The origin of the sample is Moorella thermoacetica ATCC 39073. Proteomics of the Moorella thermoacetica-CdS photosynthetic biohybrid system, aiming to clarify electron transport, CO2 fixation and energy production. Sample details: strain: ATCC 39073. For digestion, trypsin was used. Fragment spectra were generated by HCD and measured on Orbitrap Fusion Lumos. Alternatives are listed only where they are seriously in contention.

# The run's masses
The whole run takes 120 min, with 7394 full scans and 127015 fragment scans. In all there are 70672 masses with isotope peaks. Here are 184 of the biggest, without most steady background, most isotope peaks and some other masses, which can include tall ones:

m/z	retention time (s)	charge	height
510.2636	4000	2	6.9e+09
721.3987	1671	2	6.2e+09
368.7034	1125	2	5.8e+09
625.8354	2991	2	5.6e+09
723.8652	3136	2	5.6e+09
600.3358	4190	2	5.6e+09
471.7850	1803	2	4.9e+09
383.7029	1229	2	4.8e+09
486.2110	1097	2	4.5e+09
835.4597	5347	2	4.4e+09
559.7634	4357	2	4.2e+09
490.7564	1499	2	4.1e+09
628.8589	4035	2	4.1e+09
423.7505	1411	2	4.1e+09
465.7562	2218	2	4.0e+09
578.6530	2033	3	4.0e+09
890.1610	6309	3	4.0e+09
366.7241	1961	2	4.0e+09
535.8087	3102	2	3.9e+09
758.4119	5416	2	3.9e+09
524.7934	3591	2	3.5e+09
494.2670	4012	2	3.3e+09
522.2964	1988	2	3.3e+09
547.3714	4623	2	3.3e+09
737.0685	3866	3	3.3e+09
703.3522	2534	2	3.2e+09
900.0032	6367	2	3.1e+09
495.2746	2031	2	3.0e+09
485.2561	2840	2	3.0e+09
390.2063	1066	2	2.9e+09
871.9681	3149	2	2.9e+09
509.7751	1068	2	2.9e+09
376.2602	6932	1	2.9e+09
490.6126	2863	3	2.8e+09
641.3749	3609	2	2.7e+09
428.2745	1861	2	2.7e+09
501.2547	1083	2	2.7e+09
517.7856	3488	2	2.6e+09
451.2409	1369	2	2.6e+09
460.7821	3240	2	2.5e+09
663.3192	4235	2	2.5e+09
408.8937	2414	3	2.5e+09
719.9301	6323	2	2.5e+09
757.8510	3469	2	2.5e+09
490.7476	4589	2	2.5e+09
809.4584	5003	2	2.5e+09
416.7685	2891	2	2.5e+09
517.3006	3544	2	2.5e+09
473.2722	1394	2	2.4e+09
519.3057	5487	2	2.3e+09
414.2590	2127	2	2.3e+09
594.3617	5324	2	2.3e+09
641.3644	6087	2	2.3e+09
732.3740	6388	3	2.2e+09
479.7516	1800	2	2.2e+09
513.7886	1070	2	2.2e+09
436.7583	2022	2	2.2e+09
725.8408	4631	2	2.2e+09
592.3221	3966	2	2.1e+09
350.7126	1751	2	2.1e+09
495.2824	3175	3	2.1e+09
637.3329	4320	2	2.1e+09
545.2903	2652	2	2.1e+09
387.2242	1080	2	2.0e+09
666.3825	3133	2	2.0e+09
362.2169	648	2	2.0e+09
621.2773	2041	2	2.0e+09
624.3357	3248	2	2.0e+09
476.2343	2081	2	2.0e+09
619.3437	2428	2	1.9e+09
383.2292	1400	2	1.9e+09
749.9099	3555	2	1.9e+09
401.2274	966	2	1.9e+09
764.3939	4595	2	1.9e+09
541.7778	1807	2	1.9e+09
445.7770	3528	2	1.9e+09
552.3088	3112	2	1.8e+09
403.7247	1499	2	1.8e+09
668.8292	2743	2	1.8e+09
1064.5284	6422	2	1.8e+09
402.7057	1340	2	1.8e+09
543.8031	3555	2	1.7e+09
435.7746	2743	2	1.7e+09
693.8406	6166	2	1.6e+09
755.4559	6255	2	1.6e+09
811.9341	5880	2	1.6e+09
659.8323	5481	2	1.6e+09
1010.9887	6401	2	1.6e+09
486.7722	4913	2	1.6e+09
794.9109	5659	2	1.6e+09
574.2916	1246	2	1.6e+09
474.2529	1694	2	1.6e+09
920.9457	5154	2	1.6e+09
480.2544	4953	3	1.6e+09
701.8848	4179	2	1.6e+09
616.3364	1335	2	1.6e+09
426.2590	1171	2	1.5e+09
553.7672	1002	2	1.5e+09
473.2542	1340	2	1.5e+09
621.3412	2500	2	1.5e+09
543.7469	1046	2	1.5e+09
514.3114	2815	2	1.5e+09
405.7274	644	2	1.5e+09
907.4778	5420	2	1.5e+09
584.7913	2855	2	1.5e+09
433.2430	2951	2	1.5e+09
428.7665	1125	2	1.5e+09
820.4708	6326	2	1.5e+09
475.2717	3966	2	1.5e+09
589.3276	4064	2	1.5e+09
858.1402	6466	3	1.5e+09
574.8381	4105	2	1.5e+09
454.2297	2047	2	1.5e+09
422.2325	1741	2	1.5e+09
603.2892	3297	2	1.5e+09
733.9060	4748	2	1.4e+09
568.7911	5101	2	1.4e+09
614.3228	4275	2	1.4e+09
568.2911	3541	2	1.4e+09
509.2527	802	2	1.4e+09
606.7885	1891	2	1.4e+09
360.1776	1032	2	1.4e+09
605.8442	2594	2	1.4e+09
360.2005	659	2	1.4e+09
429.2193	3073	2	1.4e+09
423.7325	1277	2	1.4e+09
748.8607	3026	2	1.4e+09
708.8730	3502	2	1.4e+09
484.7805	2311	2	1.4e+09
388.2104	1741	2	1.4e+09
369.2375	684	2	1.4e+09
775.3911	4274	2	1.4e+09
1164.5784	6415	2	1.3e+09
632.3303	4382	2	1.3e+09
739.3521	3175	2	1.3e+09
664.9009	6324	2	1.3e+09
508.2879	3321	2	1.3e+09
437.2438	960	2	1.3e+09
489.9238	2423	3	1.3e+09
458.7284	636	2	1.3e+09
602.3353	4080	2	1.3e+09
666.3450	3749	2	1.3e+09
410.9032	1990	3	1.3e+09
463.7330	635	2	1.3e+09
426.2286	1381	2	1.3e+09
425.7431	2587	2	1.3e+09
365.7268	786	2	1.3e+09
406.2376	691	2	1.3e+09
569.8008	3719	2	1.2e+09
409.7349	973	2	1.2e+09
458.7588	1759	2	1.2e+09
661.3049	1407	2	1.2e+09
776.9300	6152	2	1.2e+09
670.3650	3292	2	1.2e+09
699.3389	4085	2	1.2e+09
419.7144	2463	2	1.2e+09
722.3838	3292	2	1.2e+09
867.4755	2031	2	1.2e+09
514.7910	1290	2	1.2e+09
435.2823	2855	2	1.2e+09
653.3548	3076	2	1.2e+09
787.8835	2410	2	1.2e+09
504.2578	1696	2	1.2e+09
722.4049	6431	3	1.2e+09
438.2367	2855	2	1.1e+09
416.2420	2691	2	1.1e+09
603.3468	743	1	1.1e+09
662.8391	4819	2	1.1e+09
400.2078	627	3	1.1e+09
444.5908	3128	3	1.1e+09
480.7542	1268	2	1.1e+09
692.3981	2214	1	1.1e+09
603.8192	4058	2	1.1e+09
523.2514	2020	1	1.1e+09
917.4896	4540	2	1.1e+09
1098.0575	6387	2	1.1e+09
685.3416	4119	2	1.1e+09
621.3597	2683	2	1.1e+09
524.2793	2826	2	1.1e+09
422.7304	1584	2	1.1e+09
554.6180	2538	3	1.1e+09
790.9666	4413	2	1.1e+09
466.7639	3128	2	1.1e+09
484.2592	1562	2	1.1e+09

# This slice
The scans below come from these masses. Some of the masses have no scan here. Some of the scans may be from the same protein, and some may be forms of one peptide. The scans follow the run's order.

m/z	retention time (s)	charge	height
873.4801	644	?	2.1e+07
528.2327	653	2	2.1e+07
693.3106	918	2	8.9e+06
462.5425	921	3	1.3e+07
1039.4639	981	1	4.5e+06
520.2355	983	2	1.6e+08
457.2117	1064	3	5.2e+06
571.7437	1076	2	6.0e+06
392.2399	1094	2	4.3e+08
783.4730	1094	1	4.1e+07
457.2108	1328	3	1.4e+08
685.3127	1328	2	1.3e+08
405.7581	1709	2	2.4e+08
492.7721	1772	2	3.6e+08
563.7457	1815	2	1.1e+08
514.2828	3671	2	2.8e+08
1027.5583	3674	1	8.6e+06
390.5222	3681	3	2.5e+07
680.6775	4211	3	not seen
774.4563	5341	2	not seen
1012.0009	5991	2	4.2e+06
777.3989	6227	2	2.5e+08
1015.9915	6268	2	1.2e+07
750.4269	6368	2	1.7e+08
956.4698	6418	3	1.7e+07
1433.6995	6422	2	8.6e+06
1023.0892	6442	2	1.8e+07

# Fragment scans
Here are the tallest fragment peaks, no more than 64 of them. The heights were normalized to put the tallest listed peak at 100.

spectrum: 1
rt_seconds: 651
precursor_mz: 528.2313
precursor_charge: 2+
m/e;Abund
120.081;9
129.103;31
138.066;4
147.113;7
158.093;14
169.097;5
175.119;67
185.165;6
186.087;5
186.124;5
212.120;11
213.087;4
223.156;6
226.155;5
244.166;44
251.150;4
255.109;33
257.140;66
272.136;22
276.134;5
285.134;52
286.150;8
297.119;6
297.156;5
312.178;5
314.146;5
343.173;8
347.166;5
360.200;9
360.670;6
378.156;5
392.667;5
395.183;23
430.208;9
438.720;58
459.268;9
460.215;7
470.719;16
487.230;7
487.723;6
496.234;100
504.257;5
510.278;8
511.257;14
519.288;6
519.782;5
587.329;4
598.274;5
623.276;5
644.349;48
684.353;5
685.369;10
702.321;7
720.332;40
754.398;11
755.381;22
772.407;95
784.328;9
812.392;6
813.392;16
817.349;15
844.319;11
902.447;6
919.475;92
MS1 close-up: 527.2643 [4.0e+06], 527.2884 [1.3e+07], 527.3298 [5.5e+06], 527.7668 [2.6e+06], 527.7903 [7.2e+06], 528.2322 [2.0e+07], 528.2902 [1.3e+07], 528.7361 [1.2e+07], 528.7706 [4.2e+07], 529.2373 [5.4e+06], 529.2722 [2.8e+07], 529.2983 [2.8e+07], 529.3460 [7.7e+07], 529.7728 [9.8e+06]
Sequence: DRPYSM[Oxidation]DR, 0.90
What each peak is: 175.119 (y1), 784.328 (y6), 392.667 (y6^2+), 470.719 (y7^2+), 272.136 (b2), 158.093 (y1-17), 460.215 (y4-64), 623.276 (y5-64), 720.332 (y6-64), 360.670 (y6-64^2+), 438.720 (y7-64^2+), 255.109 (b2-17), 702.321 (b6-64), 817.349 (b7-64), 496.234 (precursor-64^2+)
Another precursor seems to contribute: HFQGQVANR, charge 2, m/z 528.77; its peaks: 285.134 (b2), 360.200 (y3), 459.268 (y4), 587.329 (y5), 598.274 (b5), 644.349 (y6), 772.407 (y7), 919.475 (y8)

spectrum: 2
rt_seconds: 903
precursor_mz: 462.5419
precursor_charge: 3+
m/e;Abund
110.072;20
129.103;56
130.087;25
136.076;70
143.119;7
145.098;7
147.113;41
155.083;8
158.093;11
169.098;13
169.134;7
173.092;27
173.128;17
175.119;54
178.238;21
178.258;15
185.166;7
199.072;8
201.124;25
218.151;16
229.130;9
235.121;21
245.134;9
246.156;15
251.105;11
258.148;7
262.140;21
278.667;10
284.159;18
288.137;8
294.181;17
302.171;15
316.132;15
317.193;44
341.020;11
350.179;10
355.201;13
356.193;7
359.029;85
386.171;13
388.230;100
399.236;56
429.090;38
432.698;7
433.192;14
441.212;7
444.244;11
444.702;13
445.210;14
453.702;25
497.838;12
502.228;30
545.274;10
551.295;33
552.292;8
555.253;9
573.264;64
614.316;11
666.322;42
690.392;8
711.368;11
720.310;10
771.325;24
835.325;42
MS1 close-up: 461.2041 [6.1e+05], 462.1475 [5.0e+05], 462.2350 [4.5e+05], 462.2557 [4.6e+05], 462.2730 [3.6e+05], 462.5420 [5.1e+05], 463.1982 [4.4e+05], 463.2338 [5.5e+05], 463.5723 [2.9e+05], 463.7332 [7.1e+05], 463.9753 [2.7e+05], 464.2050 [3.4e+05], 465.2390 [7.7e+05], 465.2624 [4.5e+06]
Sequence: SREEAM[Oxidation]DYAAAR, 0.99
What each peak is: 175.119 (y1), 246.156 (y2), 317.193 (y3), 388.230 (y4), 551.295 (y5), 666.322 (y6), 502.228 (b4), 573.264 (b5), 835.325 (b7), 158.093 (y1-17), 229.130 (y2-17), 555.253 (b5-18), 771.325 (b7-64), 441.212 (precursor-64^3+), 136.076 (Imm-Y)

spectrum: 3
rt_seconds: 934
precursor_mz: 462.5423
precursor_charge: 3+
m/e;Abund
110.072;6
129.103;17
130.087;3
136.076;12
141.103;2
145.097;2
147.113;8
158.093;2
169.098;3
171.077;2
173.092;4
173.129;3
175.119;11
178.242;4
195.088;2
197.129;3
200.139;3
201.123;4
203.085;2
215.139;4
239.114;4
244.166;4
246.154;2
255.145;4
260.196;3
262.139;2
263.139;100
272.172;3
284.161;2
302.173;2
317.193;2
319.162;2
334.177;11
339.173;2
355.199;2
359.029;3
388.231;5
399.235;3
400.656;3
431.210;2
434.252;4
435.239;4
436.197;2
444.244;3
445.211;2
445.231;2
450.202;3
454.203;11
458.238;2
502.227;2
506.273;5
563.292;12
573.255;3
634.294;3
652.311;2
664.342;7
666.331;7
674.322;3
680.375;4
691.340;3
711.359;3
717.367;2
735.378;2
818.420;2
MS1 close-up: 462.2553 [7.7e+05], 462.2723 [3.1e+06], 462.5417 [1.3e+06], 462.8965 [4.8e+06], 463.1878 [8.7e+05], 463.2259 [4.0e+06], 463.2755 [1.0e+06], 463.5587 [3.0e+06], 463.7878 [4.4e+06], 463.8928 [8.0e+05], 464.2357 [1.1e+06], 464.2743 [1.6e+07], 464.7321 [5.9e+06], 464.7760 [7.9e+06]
Same precursor as scan 2. The peaks in common include scan 2's b4, b5, y1, y2, y3, y4 and y6.
Sequence: SREEAM[Oxidation]DYAAAR, 0.90
What each peak is: 175.119 (y1), 246.154 (y2), 317.193 (y3), 388.231 (y4), 666.331 (y6), 502.227 (b4), 573.255 (b5), 158.093 (y1-17), 136.076 (Imm-Y)

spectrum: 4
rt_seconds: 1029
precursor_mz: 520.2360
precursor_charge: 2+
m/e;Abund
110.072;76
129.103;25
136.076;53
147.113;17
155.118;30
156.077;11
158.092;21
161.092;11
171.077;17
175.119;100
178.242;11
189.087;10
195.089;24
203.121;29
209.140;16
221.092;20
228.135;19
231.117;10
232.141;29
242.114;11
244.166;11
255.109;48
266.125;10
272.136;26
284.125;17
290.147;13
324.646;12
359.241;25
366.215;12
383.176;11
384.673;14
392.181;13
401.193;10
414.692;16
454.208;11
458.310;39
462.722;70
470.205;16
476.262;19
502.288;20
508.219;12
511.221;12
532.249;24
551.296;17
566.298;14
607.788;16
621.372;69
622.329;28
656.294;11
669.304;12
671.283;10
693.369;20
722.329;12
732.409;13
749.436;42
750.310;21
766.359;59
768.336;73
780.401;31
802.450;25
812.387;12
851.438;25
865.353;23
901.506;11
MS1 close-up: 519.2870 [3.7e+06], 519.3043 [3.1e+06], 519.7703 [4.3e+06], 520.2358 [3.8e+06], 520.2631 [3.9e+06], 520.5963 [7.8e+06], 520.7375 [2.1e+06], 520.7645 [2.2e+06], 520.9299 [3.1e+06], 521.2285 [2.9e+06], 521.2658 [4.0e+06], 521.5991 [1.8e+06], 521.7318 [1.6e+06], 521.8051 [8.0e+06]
Against scan 1, this peptide measures about 15.99 Da lighter. Shared peaks include that scan's b2 and y1. Shifted by that mass, divided by the ion's charge: scan 1's y6 to 768.336, y6^2+ to 384.673, y7^2+ to 462.722.
Sequence: DRPYSMDR, 0.99
What each peak is: 175.119 (y1), 290.147 (y2), 508.219 (y4), 671.283 (y5), 768.336 (y6), 384.673 (y6^2+), 462.722 (y7^2+), 272.136 (b2), 532.249 (b4), 865.353 (b7), 158.092 (y1-17), 454.208 (y7-17^2+), 255.109 (b2-17), 136.076 (Imm-Y)
Another precursor seems to contribute: YGAHGTSHQYVALR, charge 3, m/z 520.60; its peaks: 221.092 (b2), 359.241 (y3), 458.310 (y4), 621.372 (y5), 749.436 (y6)

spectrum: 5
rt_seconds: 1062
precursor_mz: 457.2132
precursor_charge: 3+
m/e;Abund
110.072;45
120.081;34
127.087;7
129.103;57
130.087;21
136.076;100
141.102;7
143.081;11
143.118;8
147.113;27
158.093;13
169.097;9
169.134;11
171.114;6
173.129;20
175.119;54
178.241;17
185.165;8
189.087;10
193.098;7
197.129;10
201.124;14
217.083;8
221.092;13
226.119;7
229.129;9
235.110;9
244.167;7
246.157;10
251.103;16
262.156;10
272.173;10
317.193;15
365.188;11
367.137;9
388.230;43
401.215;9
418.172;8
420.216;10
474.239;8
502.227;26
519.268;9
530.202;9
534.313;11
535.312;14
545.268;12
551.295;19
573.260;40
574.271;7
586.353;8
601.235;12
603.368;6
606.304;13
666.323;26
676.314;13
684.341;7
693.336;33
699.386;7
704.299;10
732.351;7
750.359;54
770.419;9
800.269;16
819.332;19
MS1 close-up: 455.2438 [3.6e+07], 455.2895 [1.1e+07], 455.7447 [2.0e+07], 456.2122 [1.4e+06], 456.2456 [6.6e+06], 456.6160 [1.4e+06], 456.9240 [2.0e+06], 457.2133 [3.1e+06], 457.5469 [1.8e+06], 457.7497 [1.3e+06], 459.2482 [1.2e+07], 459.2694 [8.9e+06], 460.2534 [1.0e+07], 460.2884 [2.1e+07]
Compared with scan 2, the neutral mass is about 15.99 Da lighter. The peaks in common include that scan's b4, b5, y1, y2, y3, y4, y5 and y6. Moved by the same mass: that scan's b7 to 819.332.
Sequence: SREEAMDYAAAR, 0.90
What each peak is: 175.119 (y1), 246.157 (y2), 317.193 (y3), 388.230 (y4), 551.295 (y5), 666.323 (y6), 502.227 (b4), 573.260 (b5), 704.299 (b6), 819.332 (b7), 158.093 (y1-17), 229.129 (y2-17), 545.268 (a5), 676.314 (a6), 136.076 (Imm-Y)
Another precursor seems to contribute: YGSSVNMR, charge 2, m/z 457.21; its peaks: 221.092 (b2), 519.268 (y4), 606.304 (y5), 693.336 (y6), 750.359 (y7)

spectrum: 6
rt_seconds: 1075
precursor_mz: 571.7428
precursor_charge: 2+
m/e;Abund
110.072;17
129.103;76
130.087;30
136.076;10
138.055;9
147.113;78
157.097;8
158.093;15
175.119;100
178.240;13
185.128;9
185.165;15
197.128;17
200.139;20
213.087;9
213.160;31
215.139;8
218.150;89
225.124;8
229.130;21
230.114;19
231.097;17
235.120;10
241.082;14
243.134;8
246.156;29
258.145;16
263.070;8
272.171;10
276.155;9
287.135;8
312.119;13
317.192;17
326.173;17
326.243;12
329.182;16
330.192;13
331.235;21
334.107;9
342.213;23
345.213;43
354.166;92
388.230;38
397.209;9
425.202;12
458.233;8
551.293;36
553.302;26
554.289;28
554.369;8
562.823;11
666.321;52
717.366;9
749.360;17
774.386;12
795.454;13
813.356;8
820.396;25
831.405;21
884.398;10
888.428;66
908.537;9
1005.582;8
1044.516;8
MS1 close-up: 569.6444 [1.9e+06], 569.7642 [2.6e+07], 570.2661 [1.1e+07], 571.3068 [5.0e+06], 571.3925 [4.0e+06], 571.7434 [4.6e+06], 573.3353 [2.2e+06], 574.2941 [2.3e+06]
Compared with scan 2, this peptide measures about 243.13 Da lighter. The peaks in common include that scan's y1, y2, y3, y4, y5 and y6.
Sequence: EEAM[Oxidation]DYAAAR, 0.99
What each peak is: 175.119 (y1), 246.156 (y2), 317.192 (y3), 388.230 (y4), 551.293 (y5), 666.321 (y6), 813.356 (y7), 884.398 (y8), 158.093 (y1-17), 229.130 (y2-17), 749.360 (y7-64), 820.396 (y8-64), 241.082 (b2-18), 312.119 (b3-18), 231.097 (a2), 334.107 (int(AM[Oxidation]D)), 136.076 (Imm-Y)

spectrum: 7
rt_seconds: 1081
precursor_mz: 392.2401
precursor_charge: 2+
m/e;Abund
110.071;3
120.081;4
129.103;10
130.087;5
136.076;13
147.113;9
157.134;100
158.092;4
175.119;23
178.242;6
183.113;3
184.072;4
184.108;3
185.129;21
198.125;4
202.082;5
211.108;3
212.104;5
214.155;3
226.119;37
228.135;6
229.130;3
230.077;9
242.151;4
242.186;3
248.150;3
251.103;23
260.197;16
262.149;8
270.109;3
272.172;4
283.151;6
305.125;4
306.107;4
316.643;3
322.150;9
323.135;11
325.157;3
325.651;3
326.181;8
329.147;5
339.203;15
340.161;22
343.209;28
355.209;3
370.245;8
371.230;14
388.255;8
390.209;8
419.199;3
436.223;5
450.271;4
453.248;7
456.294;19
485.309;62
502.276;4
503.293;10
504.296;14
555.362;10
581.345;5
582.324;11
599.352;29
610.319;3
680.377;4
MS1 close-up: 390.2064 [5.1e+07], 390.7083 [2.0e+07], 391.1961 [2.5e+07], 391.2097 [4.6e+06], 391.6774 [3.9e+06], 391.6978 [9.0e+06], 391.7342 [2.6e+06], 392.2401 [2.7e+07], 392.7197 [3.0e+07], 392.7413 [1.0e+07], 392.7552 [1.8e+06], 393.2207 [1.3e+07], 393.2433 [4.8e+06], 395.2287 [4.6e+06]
Sequence: ALNPQLK, 0.99
What each peak is: 147.113 (y1), 260.197 (y2), 388.255 (y3), 485.309 (y4), 599.352 (y5), 185.129 (b2), 129.103 (y1-18), 130.087 (y1-17), 242.186 (y2-18), 370.245 (y3-18), 371.230 (y3-17), 582.324 (y5-17), 157.134 (a2), 339.203 (int(PQL)), 340.161 (int(NPQ)), 453.248 (int(LNPQ))
Another precursor seems to contribute: NDVIPAR, charge 2, m/z 392.72; its peaks: 175.119 (y1), 230.077 (b2), 329.147 (b3), 343.209 (y3), 456.294 (y4), 555.362 (y5), 610.319 (b6)

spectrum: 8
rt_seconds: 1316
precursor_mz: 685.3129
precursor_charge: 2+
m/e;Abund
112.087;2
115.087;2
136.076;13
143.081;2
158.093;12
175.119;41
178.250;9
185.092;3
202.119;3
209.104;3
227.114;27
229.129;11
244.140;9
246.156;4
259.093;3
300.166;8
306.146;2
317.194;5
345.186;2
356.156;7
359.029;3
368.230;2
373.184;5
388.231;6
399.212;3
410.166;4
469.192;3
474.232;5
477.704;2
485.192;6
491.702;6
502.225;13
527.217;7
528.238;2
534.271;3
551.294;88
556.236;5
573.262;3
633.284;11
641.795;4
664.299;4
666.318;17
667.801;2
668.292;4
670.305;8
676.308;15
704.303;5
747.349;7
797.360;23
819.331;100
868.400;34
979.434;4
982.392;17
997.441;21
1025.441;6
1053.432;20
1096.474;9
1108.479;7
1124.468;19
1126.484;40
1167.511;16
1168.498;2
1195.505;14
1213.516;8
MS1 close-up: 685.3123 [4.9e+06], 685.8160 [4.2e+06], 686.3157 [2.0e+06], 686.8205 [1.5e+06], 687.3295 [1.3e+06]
Same neutral mass as scan 5, in a different charge state, but 4 min later. Recurring here: scan 5's b6, b7, y1, y2, y3, y4, y5 and y6.
Sequence: SREEAMDYAAAR, 0.99
What each peak is: 175.119 (y1), 246.156 (y2), 317.194 (y3), 388.231 (y4), 551.294 (y5), 666.318 (y6), 797.360 (y7), 868.400 (y8), 997.441 (y9), 1126.484 (y10), 641.795 (y11^2+), 244.140 (b2), 373.184 (b3), 502.225 (b4), 573.262 (b5), 704.303 (b6), 819.331 (b7), 410.166 (b7^2+), 982.392 (b8), 491.702 (b8^2+), 1053.432 (b9), 527.217 (b9^2+), 1124.468 (b10), 1195.505 (b11), 158.093 (y1-17), 229.129 (y2-17), 300.166 (y3-17), 534.271 (y5-17), 979.434 (y9-18), 1108.479 (y10-18), 633.284 (y11-17^2+), 227.114 (b2-17), 356.156 (b3-17), 556.236 (b5-17), 345.186 (a3), 474.232 (a4), 1025.441 (a9), 1096.474 (a10), 1167.511 (a11), 676.308 (precursor-18^2+), 115.087 (int(AA-28)), 143.081 (int(AA)), 259.093 (int(EE)), 306.146 (int(YAA)), 112.087 (Imm-R-17), 136.076 (Imm-Y)

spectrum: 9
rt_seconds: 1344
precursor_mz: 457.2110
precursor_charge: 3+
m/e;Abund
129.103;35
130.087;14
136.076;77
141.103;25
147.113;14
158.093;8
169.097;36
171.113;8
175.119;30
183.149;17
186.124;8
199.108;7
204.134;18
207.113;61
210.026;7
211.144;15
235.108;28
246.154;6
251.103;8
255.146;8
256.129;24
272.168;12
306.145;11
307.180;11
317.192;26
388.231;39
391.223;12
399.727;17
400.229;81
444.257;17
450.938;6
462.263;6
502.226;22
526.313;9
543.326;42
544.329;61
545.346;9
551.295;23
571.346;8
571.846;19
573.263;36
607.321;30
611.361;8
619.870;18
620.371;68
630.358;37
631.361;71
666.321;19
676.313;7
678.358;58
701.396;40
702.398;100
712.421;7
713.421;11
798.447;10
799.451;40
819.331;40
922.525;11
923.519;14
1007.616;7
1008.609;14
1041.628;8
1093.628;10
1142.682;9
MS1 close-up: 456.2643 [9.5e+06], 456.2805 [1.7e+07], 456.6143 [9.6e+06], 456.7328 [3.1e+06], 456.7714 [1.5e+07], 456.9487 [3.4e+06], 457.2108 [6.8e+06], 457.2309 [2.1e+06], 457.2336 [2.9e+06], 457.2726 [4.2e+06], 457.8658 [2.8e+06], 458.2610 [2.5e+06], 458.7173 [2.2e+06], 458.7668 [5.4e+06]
The same neutral mass as scan 8, at another charge and at about the same time. Shared peaks include that scan's b5, b7, y1, y2, y3, y4, y5 and y6.
Sequence: SREEAMDYAAAR, 0.99
What each peak is: 175.119 (y1), 246.154 (y2), 317.192 (y3), 388.231 (y4), 551.295 (y5), 666.321 (y6), 502.226 (b4), 573.263 (b5), 819.331 (b7), 158.093 (y1-17), 306.145 (int(YAA)), 136.076 (Imm-Y)
Another precursor seems to contribute: LPASPATVR, charge 2, m/z 456.27; its peaks: 211.144 (b2), 543.326 (y5), 630.358 (y6), 701.396 (y7), 798.447 (y8)

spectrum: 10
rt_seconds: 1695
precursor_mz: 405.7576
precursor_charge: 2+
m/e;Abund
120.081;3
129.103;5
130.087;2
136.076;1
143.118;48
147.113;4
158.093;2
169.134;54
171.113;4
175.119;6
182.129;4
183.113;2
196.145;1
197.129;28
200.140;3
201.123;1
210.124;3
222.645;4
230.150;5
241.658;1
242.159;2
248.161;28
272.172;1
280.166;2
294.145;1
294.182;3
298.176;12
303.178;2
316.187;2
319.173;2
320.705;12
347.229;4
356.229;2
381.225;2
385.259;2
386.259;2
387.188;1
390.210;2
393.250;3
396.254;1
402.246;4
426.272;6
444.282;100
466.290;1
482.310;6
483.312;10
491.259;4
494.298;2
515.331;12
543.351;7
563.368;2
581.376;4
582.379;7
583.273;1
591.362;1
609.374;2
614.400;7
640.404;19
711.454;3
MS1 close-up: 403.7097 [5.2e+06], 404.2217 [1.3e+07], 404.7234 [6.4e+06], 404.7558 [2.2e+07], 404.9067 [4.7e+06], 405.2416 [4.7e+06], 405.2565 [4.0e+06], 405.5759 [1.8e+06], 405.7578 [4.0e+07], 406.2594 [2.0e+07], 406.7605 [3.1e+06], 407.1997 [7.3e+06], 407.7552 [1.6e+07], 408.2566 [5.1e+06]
Sequence: GIPVPVTK, 0.99
What each peak is: 147.113 (y1), 248.161 (y2), 347.229 (y3), 444.282 (y4), 222.645 (y4^2+), 543.351 (y5), 640.404 (y6), 320.705 (y6^2+), 171.113 (b2), 129.103 (y1-18), 130.087 (y1-17), 230.150 (y2-18), 426.272 (y4-18), 143.118 (a2), 169.134 (int(PV-28)), 183.113 (int(VT-18)), 197.129 (int(PV)), 201.123 (int(VT)), 280.166 (int(PVT-18)), 294.182 (int(PVP)), 298.176 (int(PVT)), 393.250 (int(PVPV)), 494.298 (int(PVPVT))
Another precursor seems to contribute: EIRPIITASGR, charge 3, m/z 404.91; its peaks: 175.119 (y1), 319.173 (y3), 390.210 (y4), 491.259 (y5), 609.374 (b5)

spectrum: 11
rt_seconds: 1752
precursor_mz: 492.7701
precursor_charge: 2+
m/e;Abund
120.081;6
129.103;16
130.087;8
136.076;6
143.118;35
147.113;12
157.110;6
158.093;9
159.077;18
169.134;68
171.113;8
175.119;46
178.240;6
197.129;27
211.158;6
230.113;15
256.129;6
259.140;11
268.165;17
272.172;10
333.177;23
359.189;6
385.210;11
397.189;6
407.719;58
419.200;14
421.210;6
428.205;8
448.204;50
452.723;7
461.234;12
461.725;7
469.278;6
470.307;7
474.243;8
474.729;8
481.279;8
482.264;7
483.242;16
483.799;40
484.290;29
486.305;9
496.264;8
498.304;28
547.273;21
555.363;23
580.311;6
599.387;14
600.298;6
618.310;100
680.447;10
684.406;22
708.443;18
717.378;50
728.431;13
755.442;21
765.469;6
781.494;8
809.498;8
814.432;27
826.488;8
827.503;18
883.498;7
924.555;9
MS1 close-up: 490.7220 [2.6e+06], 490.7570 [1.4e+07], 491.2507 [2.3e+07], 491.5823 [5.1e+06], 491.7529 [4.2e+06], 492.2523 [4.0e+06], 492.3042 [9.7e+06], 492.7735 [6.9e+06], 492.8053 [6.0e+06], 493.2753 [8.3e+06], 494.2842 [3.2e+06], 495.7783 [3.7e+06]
Sequence: GIPVAVDGEK, 0.99
What each peak is: 147.113 (y1), 333.177 (y3), 448.204 (y4), 547.273 (y5), 618.310 (y6), 717.378 (y7), 359.189 (y7^2+), 814.432 (y8), 407.719 (y8^2+), 171.113 (b2), 268.165 (b3), 129.103 (y1-18), 130.087 (y1-17), 600.298 (y6-18), 143.118 (a2), 385.210 (int(VAVD)), 482.264 (int(PVAVD))
Another precursor seems to contribute: TGAAEAVLPR, charge 2, m/z 492.78; its peaks: 159.077 (b2), 175.119 (y1), 230.113 (b3), 272.172 (y2), 555.363 (y5), 684.406 (y6), 755.442 (y7), 883.498 (y9)

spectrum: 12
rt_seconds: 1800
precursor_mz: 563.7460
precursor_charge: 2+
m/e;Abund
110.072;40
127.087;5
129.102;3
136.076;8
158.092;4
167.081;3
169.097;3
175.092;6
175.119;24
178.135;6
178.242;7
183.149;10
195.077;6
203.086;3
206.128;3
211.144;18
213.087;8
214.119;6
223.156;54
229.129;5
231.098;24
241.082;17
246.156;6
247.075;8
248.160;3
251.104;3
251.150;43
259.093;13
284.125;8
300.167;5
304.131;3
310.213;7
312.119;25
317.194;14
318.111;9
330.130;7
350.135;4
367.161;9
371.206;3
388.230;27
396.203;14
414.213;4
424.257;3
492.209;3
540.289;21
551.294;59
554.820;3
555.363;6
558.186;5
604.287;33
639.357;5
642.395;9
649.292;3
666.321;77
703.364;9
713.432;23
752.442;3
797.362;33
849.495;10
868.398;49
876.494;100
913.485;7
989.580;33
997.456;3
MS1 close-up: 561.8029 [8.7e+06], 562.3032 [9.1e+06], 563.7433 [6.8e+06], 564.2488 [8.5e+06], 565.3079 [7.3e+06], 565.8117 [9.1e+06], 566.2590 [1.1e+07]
Compared with scan 6, the neutral mass is about 15.99 Da lighter. The peaks in common include scan 6's y1, y2, y3, y4, y5 and y6. Shifted by that mass: that scan's y7 to 797.362, y8 to 868.398.
Sequence: EEAMDYAAAR, 0.99
What each peak is: 175.119 (y1), 246.156 (y2), 317.194 (y3), 388.230 (y4), 551.294 (y5), 666.321 (y6), 797.362 (y7), 868.398 (y8), 259.093 (b2), 330.130 (b3), 158.092 (y1-17), 229.129 (y2-17), 300.167 (y3-17), 371.206 (y4-17), 649.292 (y6-17), 241.082 (b2-18), 312.119 (b3-18), 558.186 (b5-18), 231.098 (a2), 175.092 (int(AM-28)), 203.086 (int(AM)), 214.119 (int(AAA)), 247.075 (int(MD)), 318.111 (int(AMD)), 350.135 (int(DYA)), 136.076 (Imm-Y)
Another precursor seems to contribute: HLYASPVLAR, charge 2, m/z 563.82; its peaks: 251.150 (b2), 414.213 (b3), 555.363 (y5), 642.395 (y6), 713.432 (y7), 876.494 (y8), 989.580 (y9)

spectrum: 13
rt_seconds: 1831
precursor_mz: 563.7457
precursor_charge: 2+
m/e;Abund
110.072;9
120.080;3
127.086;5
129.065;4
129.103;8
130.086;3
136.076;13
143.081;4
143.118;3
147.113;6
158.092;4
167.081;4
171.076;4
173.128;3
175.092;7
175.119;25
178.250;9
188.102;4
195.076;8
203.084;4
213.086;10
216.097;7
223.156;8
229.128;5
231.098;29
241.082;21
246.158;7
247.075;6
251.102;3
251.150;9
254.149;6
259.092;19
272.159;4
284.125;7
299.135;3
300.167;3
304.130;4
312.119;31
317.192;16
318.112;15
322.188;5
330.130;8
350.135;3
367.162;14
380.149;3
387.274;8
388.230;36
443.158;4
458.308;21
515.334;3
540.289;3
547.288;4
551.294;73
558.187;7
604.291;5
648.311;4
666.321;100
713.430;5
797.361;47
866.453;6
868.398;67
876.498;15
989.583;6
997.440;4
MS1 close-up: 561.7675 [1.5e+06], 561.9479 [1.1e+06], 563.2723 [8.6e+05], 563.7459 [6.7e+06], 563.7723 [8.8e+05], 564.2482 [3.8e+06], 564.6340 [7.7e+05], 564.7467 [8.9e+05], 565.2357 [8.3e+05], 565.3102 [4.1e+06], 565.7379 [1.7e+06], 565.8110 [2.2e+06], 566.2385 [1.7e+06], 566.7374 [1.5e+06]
Same precursor as scan 12. Shared peaks include scan 12's y1, y2, y3, y4, y5, y6, y7 and y8.
Sequence: EEAMDYAAAR, 0.99
What each peak is: 175.119 (y1), 246.158 (y2), 317.192 (y3), 388.230 (y4), 551.294 (y5), 666.321 (y6), 797.361 (y7), 868.398 (y8), 997.440 (y9), 259.092 (b2), 330.130 (b3), 158.092 (y1-17), 229.128 (y2-17), 300.167 (y3-17), 648.311 (y6-18), 241.082 (b2-18), 312.119 (b3-18), 443.158 (b4-18), 558.187 (b5-18), 231.098 (a2), 143.081 (int(AA)), 175.092 (int(AM-28)), 203.084 (int(AM)), 247.075 (int(MD)), 318.112 (int(AMD)), 350.135 (int(DYA)), 136.076 (Imm-Y)
Another precursor seems to contribute: HLYASPVLAR, charge 2, m/z 563.82; its peaks: 251.150 (b2), 458.308 (y4), 713.430 (y7), 876.498 (y8), 989.583 (y9)

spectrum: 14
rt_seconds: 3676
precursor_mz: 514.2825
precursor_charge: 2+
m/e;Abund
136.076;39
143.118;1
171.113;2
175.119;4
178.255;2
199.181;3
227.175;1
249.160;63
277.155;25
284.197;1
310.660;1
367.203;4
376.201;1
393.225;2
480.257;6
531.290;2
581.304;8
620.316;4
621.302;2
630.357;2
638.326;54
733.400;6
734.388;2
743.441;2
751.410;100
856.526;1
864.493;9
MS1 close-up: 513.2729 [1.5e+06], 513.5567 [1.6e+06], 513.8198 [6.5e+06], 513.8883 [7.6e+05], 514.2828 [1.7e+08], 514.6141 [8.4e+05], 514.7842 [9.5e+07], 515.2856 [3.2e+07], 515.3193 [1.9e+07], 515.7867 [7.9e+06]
Sequence: YLLGTSFAR, 0.99
What each peak is: 175.119 (y1), 393.225 (y3), 480.257 (y4), 581.304 (y5), 638.326 (y6), 751.410 (y7), 864.493 (y8), 277.155 (b2), 376.201 (y3-17), 620.316 (y6-18), 621.302 (y6-17), 310.660 (y6-18^2+), 733.400 (y7-18), 734.388 (y7-17), 367.203 (y7-18^2+), 249.160 (a2), 143.118 (int(LG-28)), 171.113 (int(LG)), 199.181 (int(LL-28)), 227.175 (int(LL)), 284.197 (int(LLG)), 136.076 (Imm-Y)

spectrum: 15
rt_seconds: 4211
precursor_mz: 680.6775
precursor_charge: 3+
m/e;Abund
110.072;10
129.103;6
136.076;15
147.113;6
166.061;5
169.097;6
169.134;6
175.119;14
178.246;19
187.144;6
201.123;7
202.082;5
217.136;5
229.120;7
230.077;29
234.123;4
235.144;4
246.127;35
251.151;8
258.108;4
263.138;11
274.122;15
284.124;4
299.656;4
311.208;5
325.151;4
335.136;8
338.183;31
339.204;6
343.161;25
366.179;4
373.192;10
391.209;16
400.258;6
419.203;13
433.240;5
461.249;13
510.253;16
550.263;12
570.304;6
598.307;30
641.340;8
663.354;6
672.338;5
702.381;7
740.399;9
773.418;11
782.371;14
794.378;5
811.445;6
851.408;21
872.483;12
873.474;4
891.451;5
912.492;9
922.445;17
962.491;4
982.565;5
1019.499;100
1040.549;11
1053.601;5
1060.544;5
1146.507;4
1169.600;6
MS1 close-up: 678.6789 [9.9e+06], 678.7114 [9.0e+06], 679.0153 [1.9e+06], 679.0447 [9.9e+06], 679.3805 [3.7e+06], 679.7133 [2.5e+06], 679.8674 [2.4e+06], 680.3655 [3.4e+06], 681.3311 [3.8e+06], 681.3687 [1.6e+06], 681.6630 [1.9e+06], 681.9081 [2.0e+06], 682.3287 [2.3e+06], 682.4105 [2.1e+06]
Sequence: C[Carbamidomethyl]LVEVAAQEGATAVAHGATGK, 0.99
What each peak is: 147.113 (y1), 433.240 (y5), 570.304 (y6), 641.340 (y7), 740.399 (y8), 811.445 (y9), 912.492 (y10), 1040.549 (y12), 1169.600 (y13), 274.122 (b2), 373.192 (b3), 672.338 (b6), 129.103 (y1-18), 246.127 (a2), 110.072 (Imm-H)
Another precursor seems to contribute: NDLPAGIMPDYR, charge 2, m/z 681.33; its peaks: 175.119 (y1), 230.077 (b2), 338.183 (y2), 343.161 (b3), 550.263 (y4), 851.408 (y7), 922.445 (y8), 1019.499 (y9)

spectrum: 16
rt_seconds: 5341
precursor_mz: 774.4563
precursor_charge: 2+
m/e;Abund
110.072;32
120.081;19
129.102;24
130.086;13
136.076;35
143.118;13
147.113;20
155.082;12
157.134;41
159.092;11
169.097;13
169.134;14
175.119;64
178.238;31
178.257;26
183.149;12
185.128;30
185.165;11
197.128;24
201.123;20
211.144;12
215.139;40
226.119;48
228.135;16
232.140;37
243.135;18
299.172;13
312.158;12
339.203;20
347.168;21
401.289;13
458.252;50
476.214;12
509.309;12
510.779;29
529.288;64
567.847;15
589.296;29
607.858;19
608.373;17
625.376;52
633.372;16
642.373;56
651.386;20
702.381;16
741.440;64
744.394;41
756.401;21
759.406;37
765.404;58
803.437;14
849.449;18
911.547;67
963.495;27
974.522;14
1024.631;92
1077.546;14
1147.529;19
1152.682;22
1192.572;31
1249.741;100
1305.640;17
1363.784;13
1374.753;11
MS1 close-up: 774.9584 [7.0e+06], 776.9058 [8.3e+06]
Compared with scan 7, this peptide measures about 764.43 Da heavier. Recurring here: scan 7's b2. Moved by the same mass: scan 7's y1 to 911.547 (y7 here), y2 to 1024.631 (y8 here), y3 to 1152.682 (y9 here), y4 to 1249.741 (y10 here), y5 to 1363.784 (y11 here).
Sequence: ALNPQLK[Acetyl]VIAPWR, 0.90
What each peak is: 175.119 (y1), 458.252 (y3), 529.288 (y4), 642.373 (y5), 741.440 (y6), 911.547 (y7), 1024.631 (y8), 1152.682 (y9), 1249.741 (y10), 625.376 (y10^2+), 1363.784 (y11), 185.128 (b2), 299.172 (b3), 157.134 (a2), 169.097 (int(AP)), 226.119 (int(PQ)), 228.135 (int(LN)), 339.203 (int(PQL)), 509.309 (int(PQLK[Acetyl])), 608.373 (int(PQLK[Acetyl]V)), 143.118 (Imm-K(ac)), 159.092 (Imm-W)

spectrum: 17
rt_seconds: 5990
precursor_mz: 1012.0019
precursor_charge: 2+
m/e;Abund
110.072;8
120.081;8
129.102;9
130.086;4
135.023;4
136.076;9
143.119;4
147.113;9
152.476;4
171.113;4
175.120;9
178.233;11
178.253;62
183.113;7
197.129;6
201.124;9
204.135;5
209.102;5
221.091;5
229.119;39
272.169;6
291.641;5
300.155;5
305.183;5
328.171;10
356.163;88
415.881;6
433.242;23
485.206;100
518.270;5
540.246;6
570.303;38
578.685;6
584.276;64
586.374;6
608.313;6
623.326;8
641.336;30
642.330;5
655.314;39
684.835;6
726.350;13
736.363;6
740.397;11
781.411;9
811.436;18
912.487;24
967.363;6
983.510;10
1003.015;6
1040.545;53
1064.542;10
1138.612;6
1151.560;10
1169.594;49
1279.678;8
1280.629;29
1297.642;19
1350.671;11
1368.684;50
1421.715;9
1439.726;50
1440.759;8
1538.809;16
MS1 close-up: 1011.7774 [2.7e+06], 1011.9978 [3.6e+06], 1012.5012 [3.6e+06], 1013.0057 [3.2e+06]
Compared with scan 15, the neutral mass is about 17.02 Da lighter. Shared peaks include scan 15's y5, y6, y7, y8, y9, y10, y12 and y13. Shifted by that mass: scan 15's b3 to 356.163, b6 to 655.314.
Sequence: C[Pyro-carbamidomethyl]LVEVAAQEGATAVAHGATGK, 0.70
What each peak is: 147.113 (y1), 204.135 (y2), 305.183 (y3), 433.242 (y5), 570.303 (y6), 641.336 (y7), 740.397 (y8), 811.436 (y9), 912.487 (y10), 1040.545 (y12), 1169.594 (y13), 1297.642 (y14), 1368.684 (y15), 684.835 (y15^2+), 1439.726 (y16), 1538.809 (y17), 356.163 (b3), 485.206 (b4), 584.276 (b5), 655.314 (b6), 726.350 (b7), 129.102 (y1-18), 130.086 (y1-17), 623.326 (y7-18), 1280.629 (y14-17), 1350.671 (y15-18), 1421.715 (y16-18), 328.171 (a3), 143.119 (int(VA-28)), 171.113 (int(VA)), 201.124 (int(VE-28)), 209.102 (int(AH)), 229.119 (int(VE)), 300.155 (int(EVA)), 110.072 (Imm-H)

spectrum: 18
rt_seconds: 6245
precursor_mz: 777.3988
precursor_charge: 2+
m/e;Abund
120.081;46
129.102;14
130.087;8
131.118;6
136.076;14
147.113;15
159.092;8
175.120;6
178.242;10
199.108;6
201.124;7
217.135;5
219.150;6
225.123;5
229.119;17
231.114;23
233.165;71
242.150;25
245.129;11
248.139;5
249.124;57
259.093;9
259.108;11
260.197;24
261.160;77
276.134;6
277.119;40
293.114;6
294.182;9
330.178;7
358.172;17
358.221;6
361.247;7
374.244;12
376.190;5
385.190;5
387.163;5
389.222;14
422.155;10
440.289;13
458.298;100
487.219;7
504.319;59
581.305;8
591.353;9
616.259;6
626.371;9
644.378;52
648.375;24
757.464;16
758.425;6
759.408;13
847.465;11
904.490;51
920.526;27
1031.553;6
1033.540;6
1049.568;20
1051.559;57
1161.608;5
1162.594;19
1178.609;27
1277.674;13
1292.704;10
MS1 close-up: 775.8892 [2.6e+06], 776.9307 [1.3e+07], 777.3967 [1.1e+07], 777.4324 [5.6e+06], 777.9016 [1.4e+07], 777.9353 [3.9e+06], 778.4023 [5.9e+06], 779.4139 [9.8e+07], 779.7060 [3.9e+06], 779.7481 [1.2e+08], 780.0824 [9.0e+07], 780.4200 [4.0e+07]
Sequence: EFVEEYIWPTLK, 0.99
What each peak is: 147.113 (y1), 260.197 (y2), 361.247 (y3), 458.298 (y4), 644.378 (y5), 757.464 (y6), 920.526 (y7), 1049.568 (y8), 1178.609 (y9), 1277.674 (y10), 277.119 (b2), 376.190 (b3), 129.102 (y1-18), 130.087 (y1-17), 440.289 (y4-18), 626.371 (y5-18), 1031.553 (y8-18), 259.108 (b2-18), 358.172 (b3-18), 487.219 (b4-18), 616.259 (b5-18), 249.124 (a2), 199.108 (int(PT)), 201.124 (int(VE-28)), 229.119 (int(VE)), 259.093 (int(EE)), 293.114 (int(EY)), 385.190 (int(WPT)), 422.155 (int(EEY)), 120.081 (Imm-F), 136.076 (Imm-Y), 159.092 (Imm-W)

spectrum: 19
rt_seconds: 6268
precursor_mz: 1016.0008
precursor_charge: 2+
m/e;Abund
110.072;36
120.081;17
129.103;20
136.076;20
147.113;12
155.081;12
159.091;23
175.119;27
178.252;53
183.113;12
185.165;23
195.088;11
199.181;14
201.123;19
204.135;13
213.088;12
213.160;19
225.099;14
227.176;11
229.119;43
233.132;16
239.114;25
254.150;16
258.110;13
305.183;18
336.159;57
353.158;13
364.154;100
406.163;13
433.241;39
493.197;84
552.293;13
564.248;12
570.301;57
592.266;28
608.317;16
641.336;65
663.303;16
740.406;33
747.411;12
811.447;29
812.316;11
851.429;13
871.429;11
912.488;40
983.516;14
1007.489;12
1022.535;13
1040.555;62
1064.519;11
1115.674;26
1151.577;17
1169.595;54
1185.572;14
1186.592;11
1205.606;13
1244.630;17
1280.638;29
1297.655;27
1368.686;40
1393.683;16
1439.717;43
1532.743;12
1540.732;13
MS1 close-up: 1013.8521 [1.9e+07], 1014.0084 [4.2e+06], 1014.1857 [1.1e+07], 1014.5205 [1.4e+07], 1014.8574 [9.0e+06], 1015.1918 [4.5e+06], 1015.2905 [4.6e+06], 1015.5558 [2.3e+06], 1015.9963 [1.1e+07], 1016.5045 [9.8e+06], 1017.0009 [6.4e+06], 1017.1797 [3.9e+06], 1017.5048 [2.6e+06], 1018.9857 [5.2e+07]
Against scan 15, the neutral mass is about 9.02 Da lighter. Shared peaks include that scan's y5, y6, y7, y8, y9, y10, y12 and y13. Moved by the same mass: scan 15's b6 to 663.303.
Sequence: C[Trioxidation]LVEVAAQEGATAVAHGATGK, 0.85
What each peak is: 147.113 (y1), 204.135 (y2), 305.183 (y3), 433.241 (y5), 570.301 (y6), 641.336 (y7), 740.406 (y8), 811.447 (y9), 912.488 (y10), 983.516 (y11), 1040.555 (y12), 1169.595 (y13), 1297.655 (y14), 1368.686 (y15), 1439.717 (y16), 364.154 (b3), 493.197 (b4), 592.266 (b5), 663.303 (b6), 129.103 (y1-18), 552.293 (y6-18), 1022.535 (y12-18), 1151.577 (y13-18), 1280.638 (y14-17), 336.159 (a3), 1007.489 (precursor-17^2+), 185.165 (int(LV-28)), 195.088 (int(HG)), 201.123 (int(VE-28)), 213.160 (int(LV)), 229.119 (int(VE)), 258.110 (int(QE)), 110.072 (Imm-H)

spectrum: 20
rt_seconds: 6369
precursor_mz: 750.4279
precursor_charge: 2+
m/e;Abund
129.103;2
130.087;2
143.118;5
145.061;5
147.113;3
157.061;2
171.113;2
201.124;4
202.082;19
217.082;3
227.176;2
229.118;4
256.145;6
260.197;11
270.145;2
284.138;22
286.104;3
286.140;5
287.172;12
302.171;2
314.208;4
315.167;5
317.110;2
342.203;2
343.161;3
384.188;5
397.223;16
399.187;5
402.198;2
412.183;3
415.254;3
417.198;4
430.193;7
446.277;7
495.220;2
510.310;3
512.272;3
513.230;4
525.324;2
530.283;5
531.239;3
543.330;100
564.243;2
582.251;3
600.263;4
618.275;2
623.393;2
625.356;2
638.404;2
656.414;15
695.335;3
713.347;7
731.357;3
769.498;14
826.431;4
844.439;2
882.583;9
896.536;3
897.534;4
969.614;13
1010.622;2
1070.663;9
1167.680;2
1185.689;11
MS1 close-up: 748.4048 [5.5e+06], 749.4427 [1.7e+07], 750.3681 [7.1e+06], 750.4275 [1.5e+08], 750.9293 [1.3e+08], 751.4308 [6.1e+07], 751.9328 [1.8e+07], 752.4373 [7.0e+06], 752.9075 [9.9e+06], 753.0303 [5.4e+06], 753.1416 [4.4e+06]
Sequence: SGGLDTSIIIPWLK, 0.99
What each peak is: 147.113 (y1), 260.197 (y2), 446.277 (y3), 543.330 (y4), 656.414 (y5), 769.498 (y6), 882.583 (y7), 969.614 (y8), 1070.663 (y9), 1185.689 (y10), 145.061 (b2), 202.082 (b3), 315.167 (b4), 430.193 (b5), 531.239 (b6), 618.275 (b7), 731.357 (b8), 844.439 (b9), 129.103 (y1-18), 130.087 (y1-17), 1167.680 (y10-18), 412.183 (b5-18), 513.230 (b6-18), 600.263 (b7-18), 713.347 (b8-18), 826.431 (b9-18), 287.172 (a4), 402.198 (a5), 143.118 (int(GL-28)), 171.113 (int(GL)), 201.124 (int(SI)), 217.082 (int(DT)), 227.176 (int(II)), 229.118 (int(LD)), 256.145 (int(PW-28)), 284.138 (int(PW)), 286.140 (int(GLD)), 302.171 (int(TSI)), 314.208 (int(SII)), 343.161 (int(GGLD)), 397.223 (int(IPW)), 415.254 (int(TSII)), 417.198 (int(LDTS)), 510.310 (int(IIPW))

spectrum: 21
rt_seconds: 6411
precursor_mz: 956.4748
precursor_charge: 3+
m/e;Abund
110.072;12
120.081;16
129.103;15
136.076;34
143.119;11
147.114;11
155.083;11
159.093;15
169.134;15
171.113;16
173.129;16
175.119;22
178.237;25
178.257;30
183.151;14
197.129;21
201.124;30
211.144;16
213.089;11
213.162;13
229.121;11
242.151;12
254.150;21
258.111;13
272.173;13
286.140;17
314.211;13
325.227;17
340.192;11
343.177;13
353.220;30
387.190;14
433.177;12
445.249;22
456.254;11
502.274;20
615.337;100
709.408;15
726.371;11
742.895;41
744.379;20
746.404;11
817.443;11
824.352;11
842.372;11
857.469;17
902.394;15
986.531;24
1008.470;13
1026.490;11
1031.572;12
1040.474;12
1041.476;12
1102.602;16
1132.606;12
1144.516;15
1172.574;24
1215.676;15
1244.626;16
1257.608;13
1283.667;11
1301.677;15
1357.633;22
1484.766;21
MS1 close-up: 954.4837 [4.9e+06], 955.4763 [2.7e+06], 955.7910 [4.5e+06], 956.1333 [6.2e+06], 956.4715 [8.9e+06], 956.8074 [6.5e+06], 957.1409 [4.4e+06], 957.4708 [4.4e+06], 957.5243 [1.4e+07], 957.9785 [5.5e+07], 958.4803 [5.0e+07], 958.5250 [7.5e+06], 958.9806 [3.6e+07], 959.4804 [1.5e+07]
Sequence: ETYGYEVIAVAVDVGQGEELEPLEEK isolated at M+1, 0.90
What each peak is: 147.114 (y1), 615.337 (y5), 744.379 (y6), 857.469 (y7), 1172.574 (y10), 1357.633 (y12), 842.372 (b7), 1026.490 (b9), 129.103 (y1-18), 387.190 (y3-18), 726.371 (y6-18), 213.089 (b2-18), 433.177 (b4-18), 824.352 (b7-18), 1008.470 (b9-18), 242.151 (int(AVA)), 286.140 (int(AVD)), 340.192 (int(LEP)), 136.076 (Imm-Y)

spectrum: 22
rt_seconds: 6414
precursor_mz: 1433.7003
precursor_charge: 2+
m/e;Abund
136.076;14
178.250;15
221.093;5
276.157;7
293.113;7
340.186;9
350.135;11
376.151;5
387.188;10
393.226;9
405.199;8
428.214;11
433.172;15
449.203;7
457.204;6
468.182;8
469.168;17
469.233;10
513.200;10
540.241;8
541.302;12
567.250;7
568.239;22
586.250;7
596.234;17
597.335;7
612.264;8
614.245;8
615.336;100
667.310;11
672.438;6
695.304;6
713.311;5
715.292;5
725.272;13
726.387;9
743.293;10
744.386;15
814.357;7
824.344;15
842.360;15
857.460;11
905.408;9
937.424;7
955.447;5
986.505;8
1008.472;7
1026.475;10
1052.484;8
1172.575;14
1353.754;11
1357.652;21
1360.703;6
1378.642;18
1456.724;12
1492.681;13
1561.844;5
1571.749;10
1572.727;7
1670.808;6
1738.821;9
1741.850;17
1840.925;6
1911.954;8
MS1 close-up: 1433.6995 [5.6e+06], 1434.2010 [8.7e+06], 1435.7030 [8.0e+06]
Sequence: ETYGYEVIAVAVDVGQGEELEPLEEK, 0.99
What each peak is: 276.157 (y2), 405.199 (y3), 615.336 (y5), 744.386 (y6), 857.460 (y7), 986.505 (y8), 1172.575 (y10), 1357.652 (y12), 1456.724 (y13), 1571.749 (y14), 1670.808 (y15), 1741.850 (y16), 1840.925 (y17), 1911.954 (y18), 614.245 (b5), 743.293 (b6), 842.360 (b7), 955.447 (b8), 1026.475 (b9), 387.188 (y3-18), 597.335 (y5-18), 376.151 (b3-18), 433.172 (b4-18), 596.234 (b5-18), 725.272 (b6-18), 824.344 (b7-18), 937.424 (b8-18), 1008.472 (b9-18), 586.250 (a5), 715.292 (a6), 221.093 (int(YG)), 293.113 (int(YE)), 340.186 (int(LEP)), 350.135 (int(GYE)), 449.203 (int(GYEV)), 469.233 (int(ELEP)), 513.200 (int(YGYE)), 136.076 (Imm-Y)

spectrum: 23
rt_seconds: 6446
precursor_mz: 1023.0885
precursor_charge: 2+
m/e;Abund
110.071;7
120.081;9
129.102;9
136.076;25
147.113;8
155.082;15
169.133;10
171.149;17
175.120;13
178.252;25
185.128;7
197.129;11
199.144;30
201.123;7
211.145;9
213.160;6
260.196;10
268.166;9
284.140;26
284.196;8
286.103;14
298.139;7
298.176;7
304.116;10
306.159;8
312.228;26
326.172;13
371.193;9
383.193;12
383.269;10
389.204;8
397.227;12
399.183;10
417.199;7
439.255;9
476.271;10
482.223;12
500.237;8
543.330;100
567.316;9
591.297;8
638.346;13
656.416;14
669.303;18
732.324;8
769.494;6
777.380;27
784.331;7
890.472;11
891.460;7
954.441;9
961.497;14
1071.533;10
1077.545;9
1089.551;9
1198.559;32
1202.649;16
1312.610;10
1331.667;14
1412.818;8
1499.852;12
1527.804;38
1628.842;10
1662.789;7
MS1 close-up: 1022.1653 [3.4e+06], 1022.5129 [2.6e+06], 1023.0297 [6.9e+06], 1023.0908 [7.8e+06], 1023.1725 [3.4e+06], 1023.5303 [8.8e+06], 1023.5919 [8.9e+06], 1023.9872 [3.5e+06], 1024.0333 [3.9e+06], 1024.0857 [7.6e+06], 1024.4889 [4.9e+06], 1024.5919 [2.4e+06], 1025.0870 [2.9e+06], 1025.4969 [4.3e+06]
Against scan 20, the neutral mass is about 545.32 Da heavier. Shared peaks include that scan's y1, y2, y4, y5 and y6.
Sequence: VVLAYSGGLDTSIIIPWLK, 0.99
What each peak is: 147.113 (y1), 260.196 (y2), 543.330 (y4), 656.416 (y5), 769.494 (y6), 1412.818 (y13), 1499.852 (y14), 199.144 (b2), 312.228 (b3), 383.269 (b4), 129.102 (y1-18), 171.149 (a2), 284.196 (int(VLA)), 286.103 (int(DTS-18)), 304.116 (int(DTS)), 397.227 (int(IPW)), 417.199 (int(LDTS)), 136.076 (Imm-Y)

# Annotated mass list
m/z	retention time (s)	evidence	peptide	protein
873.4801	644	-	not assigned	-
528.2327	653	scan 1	DRPYSM[Oxidation]DR	argG
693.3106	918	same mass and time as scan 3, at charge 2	SREEAM[Oxidation]DYAAAR	argG
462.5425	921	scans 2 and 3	SREEAM[Oxidation]DYAAAR	argG
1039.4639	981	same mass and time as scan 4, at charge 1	DRPYSMDR	argG
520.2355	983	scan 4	DRPYSMDR	argG
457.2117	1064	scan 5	SREEAMDYAAAR	argG
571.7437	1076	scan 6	EEAM[Oxidation]DYAAAR	argG
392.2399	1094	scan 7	ALNPQLK	argG
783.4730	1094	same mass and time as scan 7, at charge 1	ALNPQLK	argG
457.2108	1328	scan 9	SREEAMDYAAAR	argG
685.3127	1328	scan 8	SREEAMDYAAAR	argG
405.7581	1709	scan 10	GIPVPVTK	argG
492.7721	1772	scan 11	GIPVAVDGEK	argG
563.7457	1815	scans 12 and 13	EEAMDYAAAR	argG
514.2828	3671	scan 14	YLLGTSFAR	argG
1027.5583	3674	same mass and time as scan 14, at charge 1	YLLGTSFAR	argG
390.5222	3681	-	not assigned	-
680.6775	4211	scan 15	C[Carbamidomethyl]LVEVAAQEGATAVAHGATGK	argG
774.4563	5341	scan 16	ALNPQLK[Acetyl]VIAPWR	argG
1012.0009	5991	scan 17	C[Pyro-carbamidomethyl]LVEVAAQEGATAVAHGATGK (uncertain)	argG, if the peptide is right
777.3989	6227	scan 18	EFVEEYIWPTLK	argG
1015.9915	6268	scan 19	C[Trioxidation]LVEVAAQEGATAVAHGATGK	argG
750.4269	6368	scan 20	SGGLDTSIIIPWLK	argG
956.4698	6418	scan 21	ETYGYEVIAVAVDVGQGEELEPLEEK isolated at M+1	argG
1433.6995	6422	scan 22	ETYGYEVIAVAVDVGQGEELEPLEEK	argG
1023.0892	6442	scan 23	VVLAYSGGLDTSIIIPWLK	argG

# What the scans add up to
- Scans 1, 2, 3, 4, 5, 6, 7, 8, 9, 10, 11, 12, 13, 14, 15, 16, 18, 19, 20, 21, 22 and 23: 13 peptides of Argininosuccinate synthase (argG, Q2RG67). These scans cover residues 11-55, 72-83, 92-100, 106-126, 139-151, 157-184 and 231-240 of its 408 residues. Scan 17 may belong here too.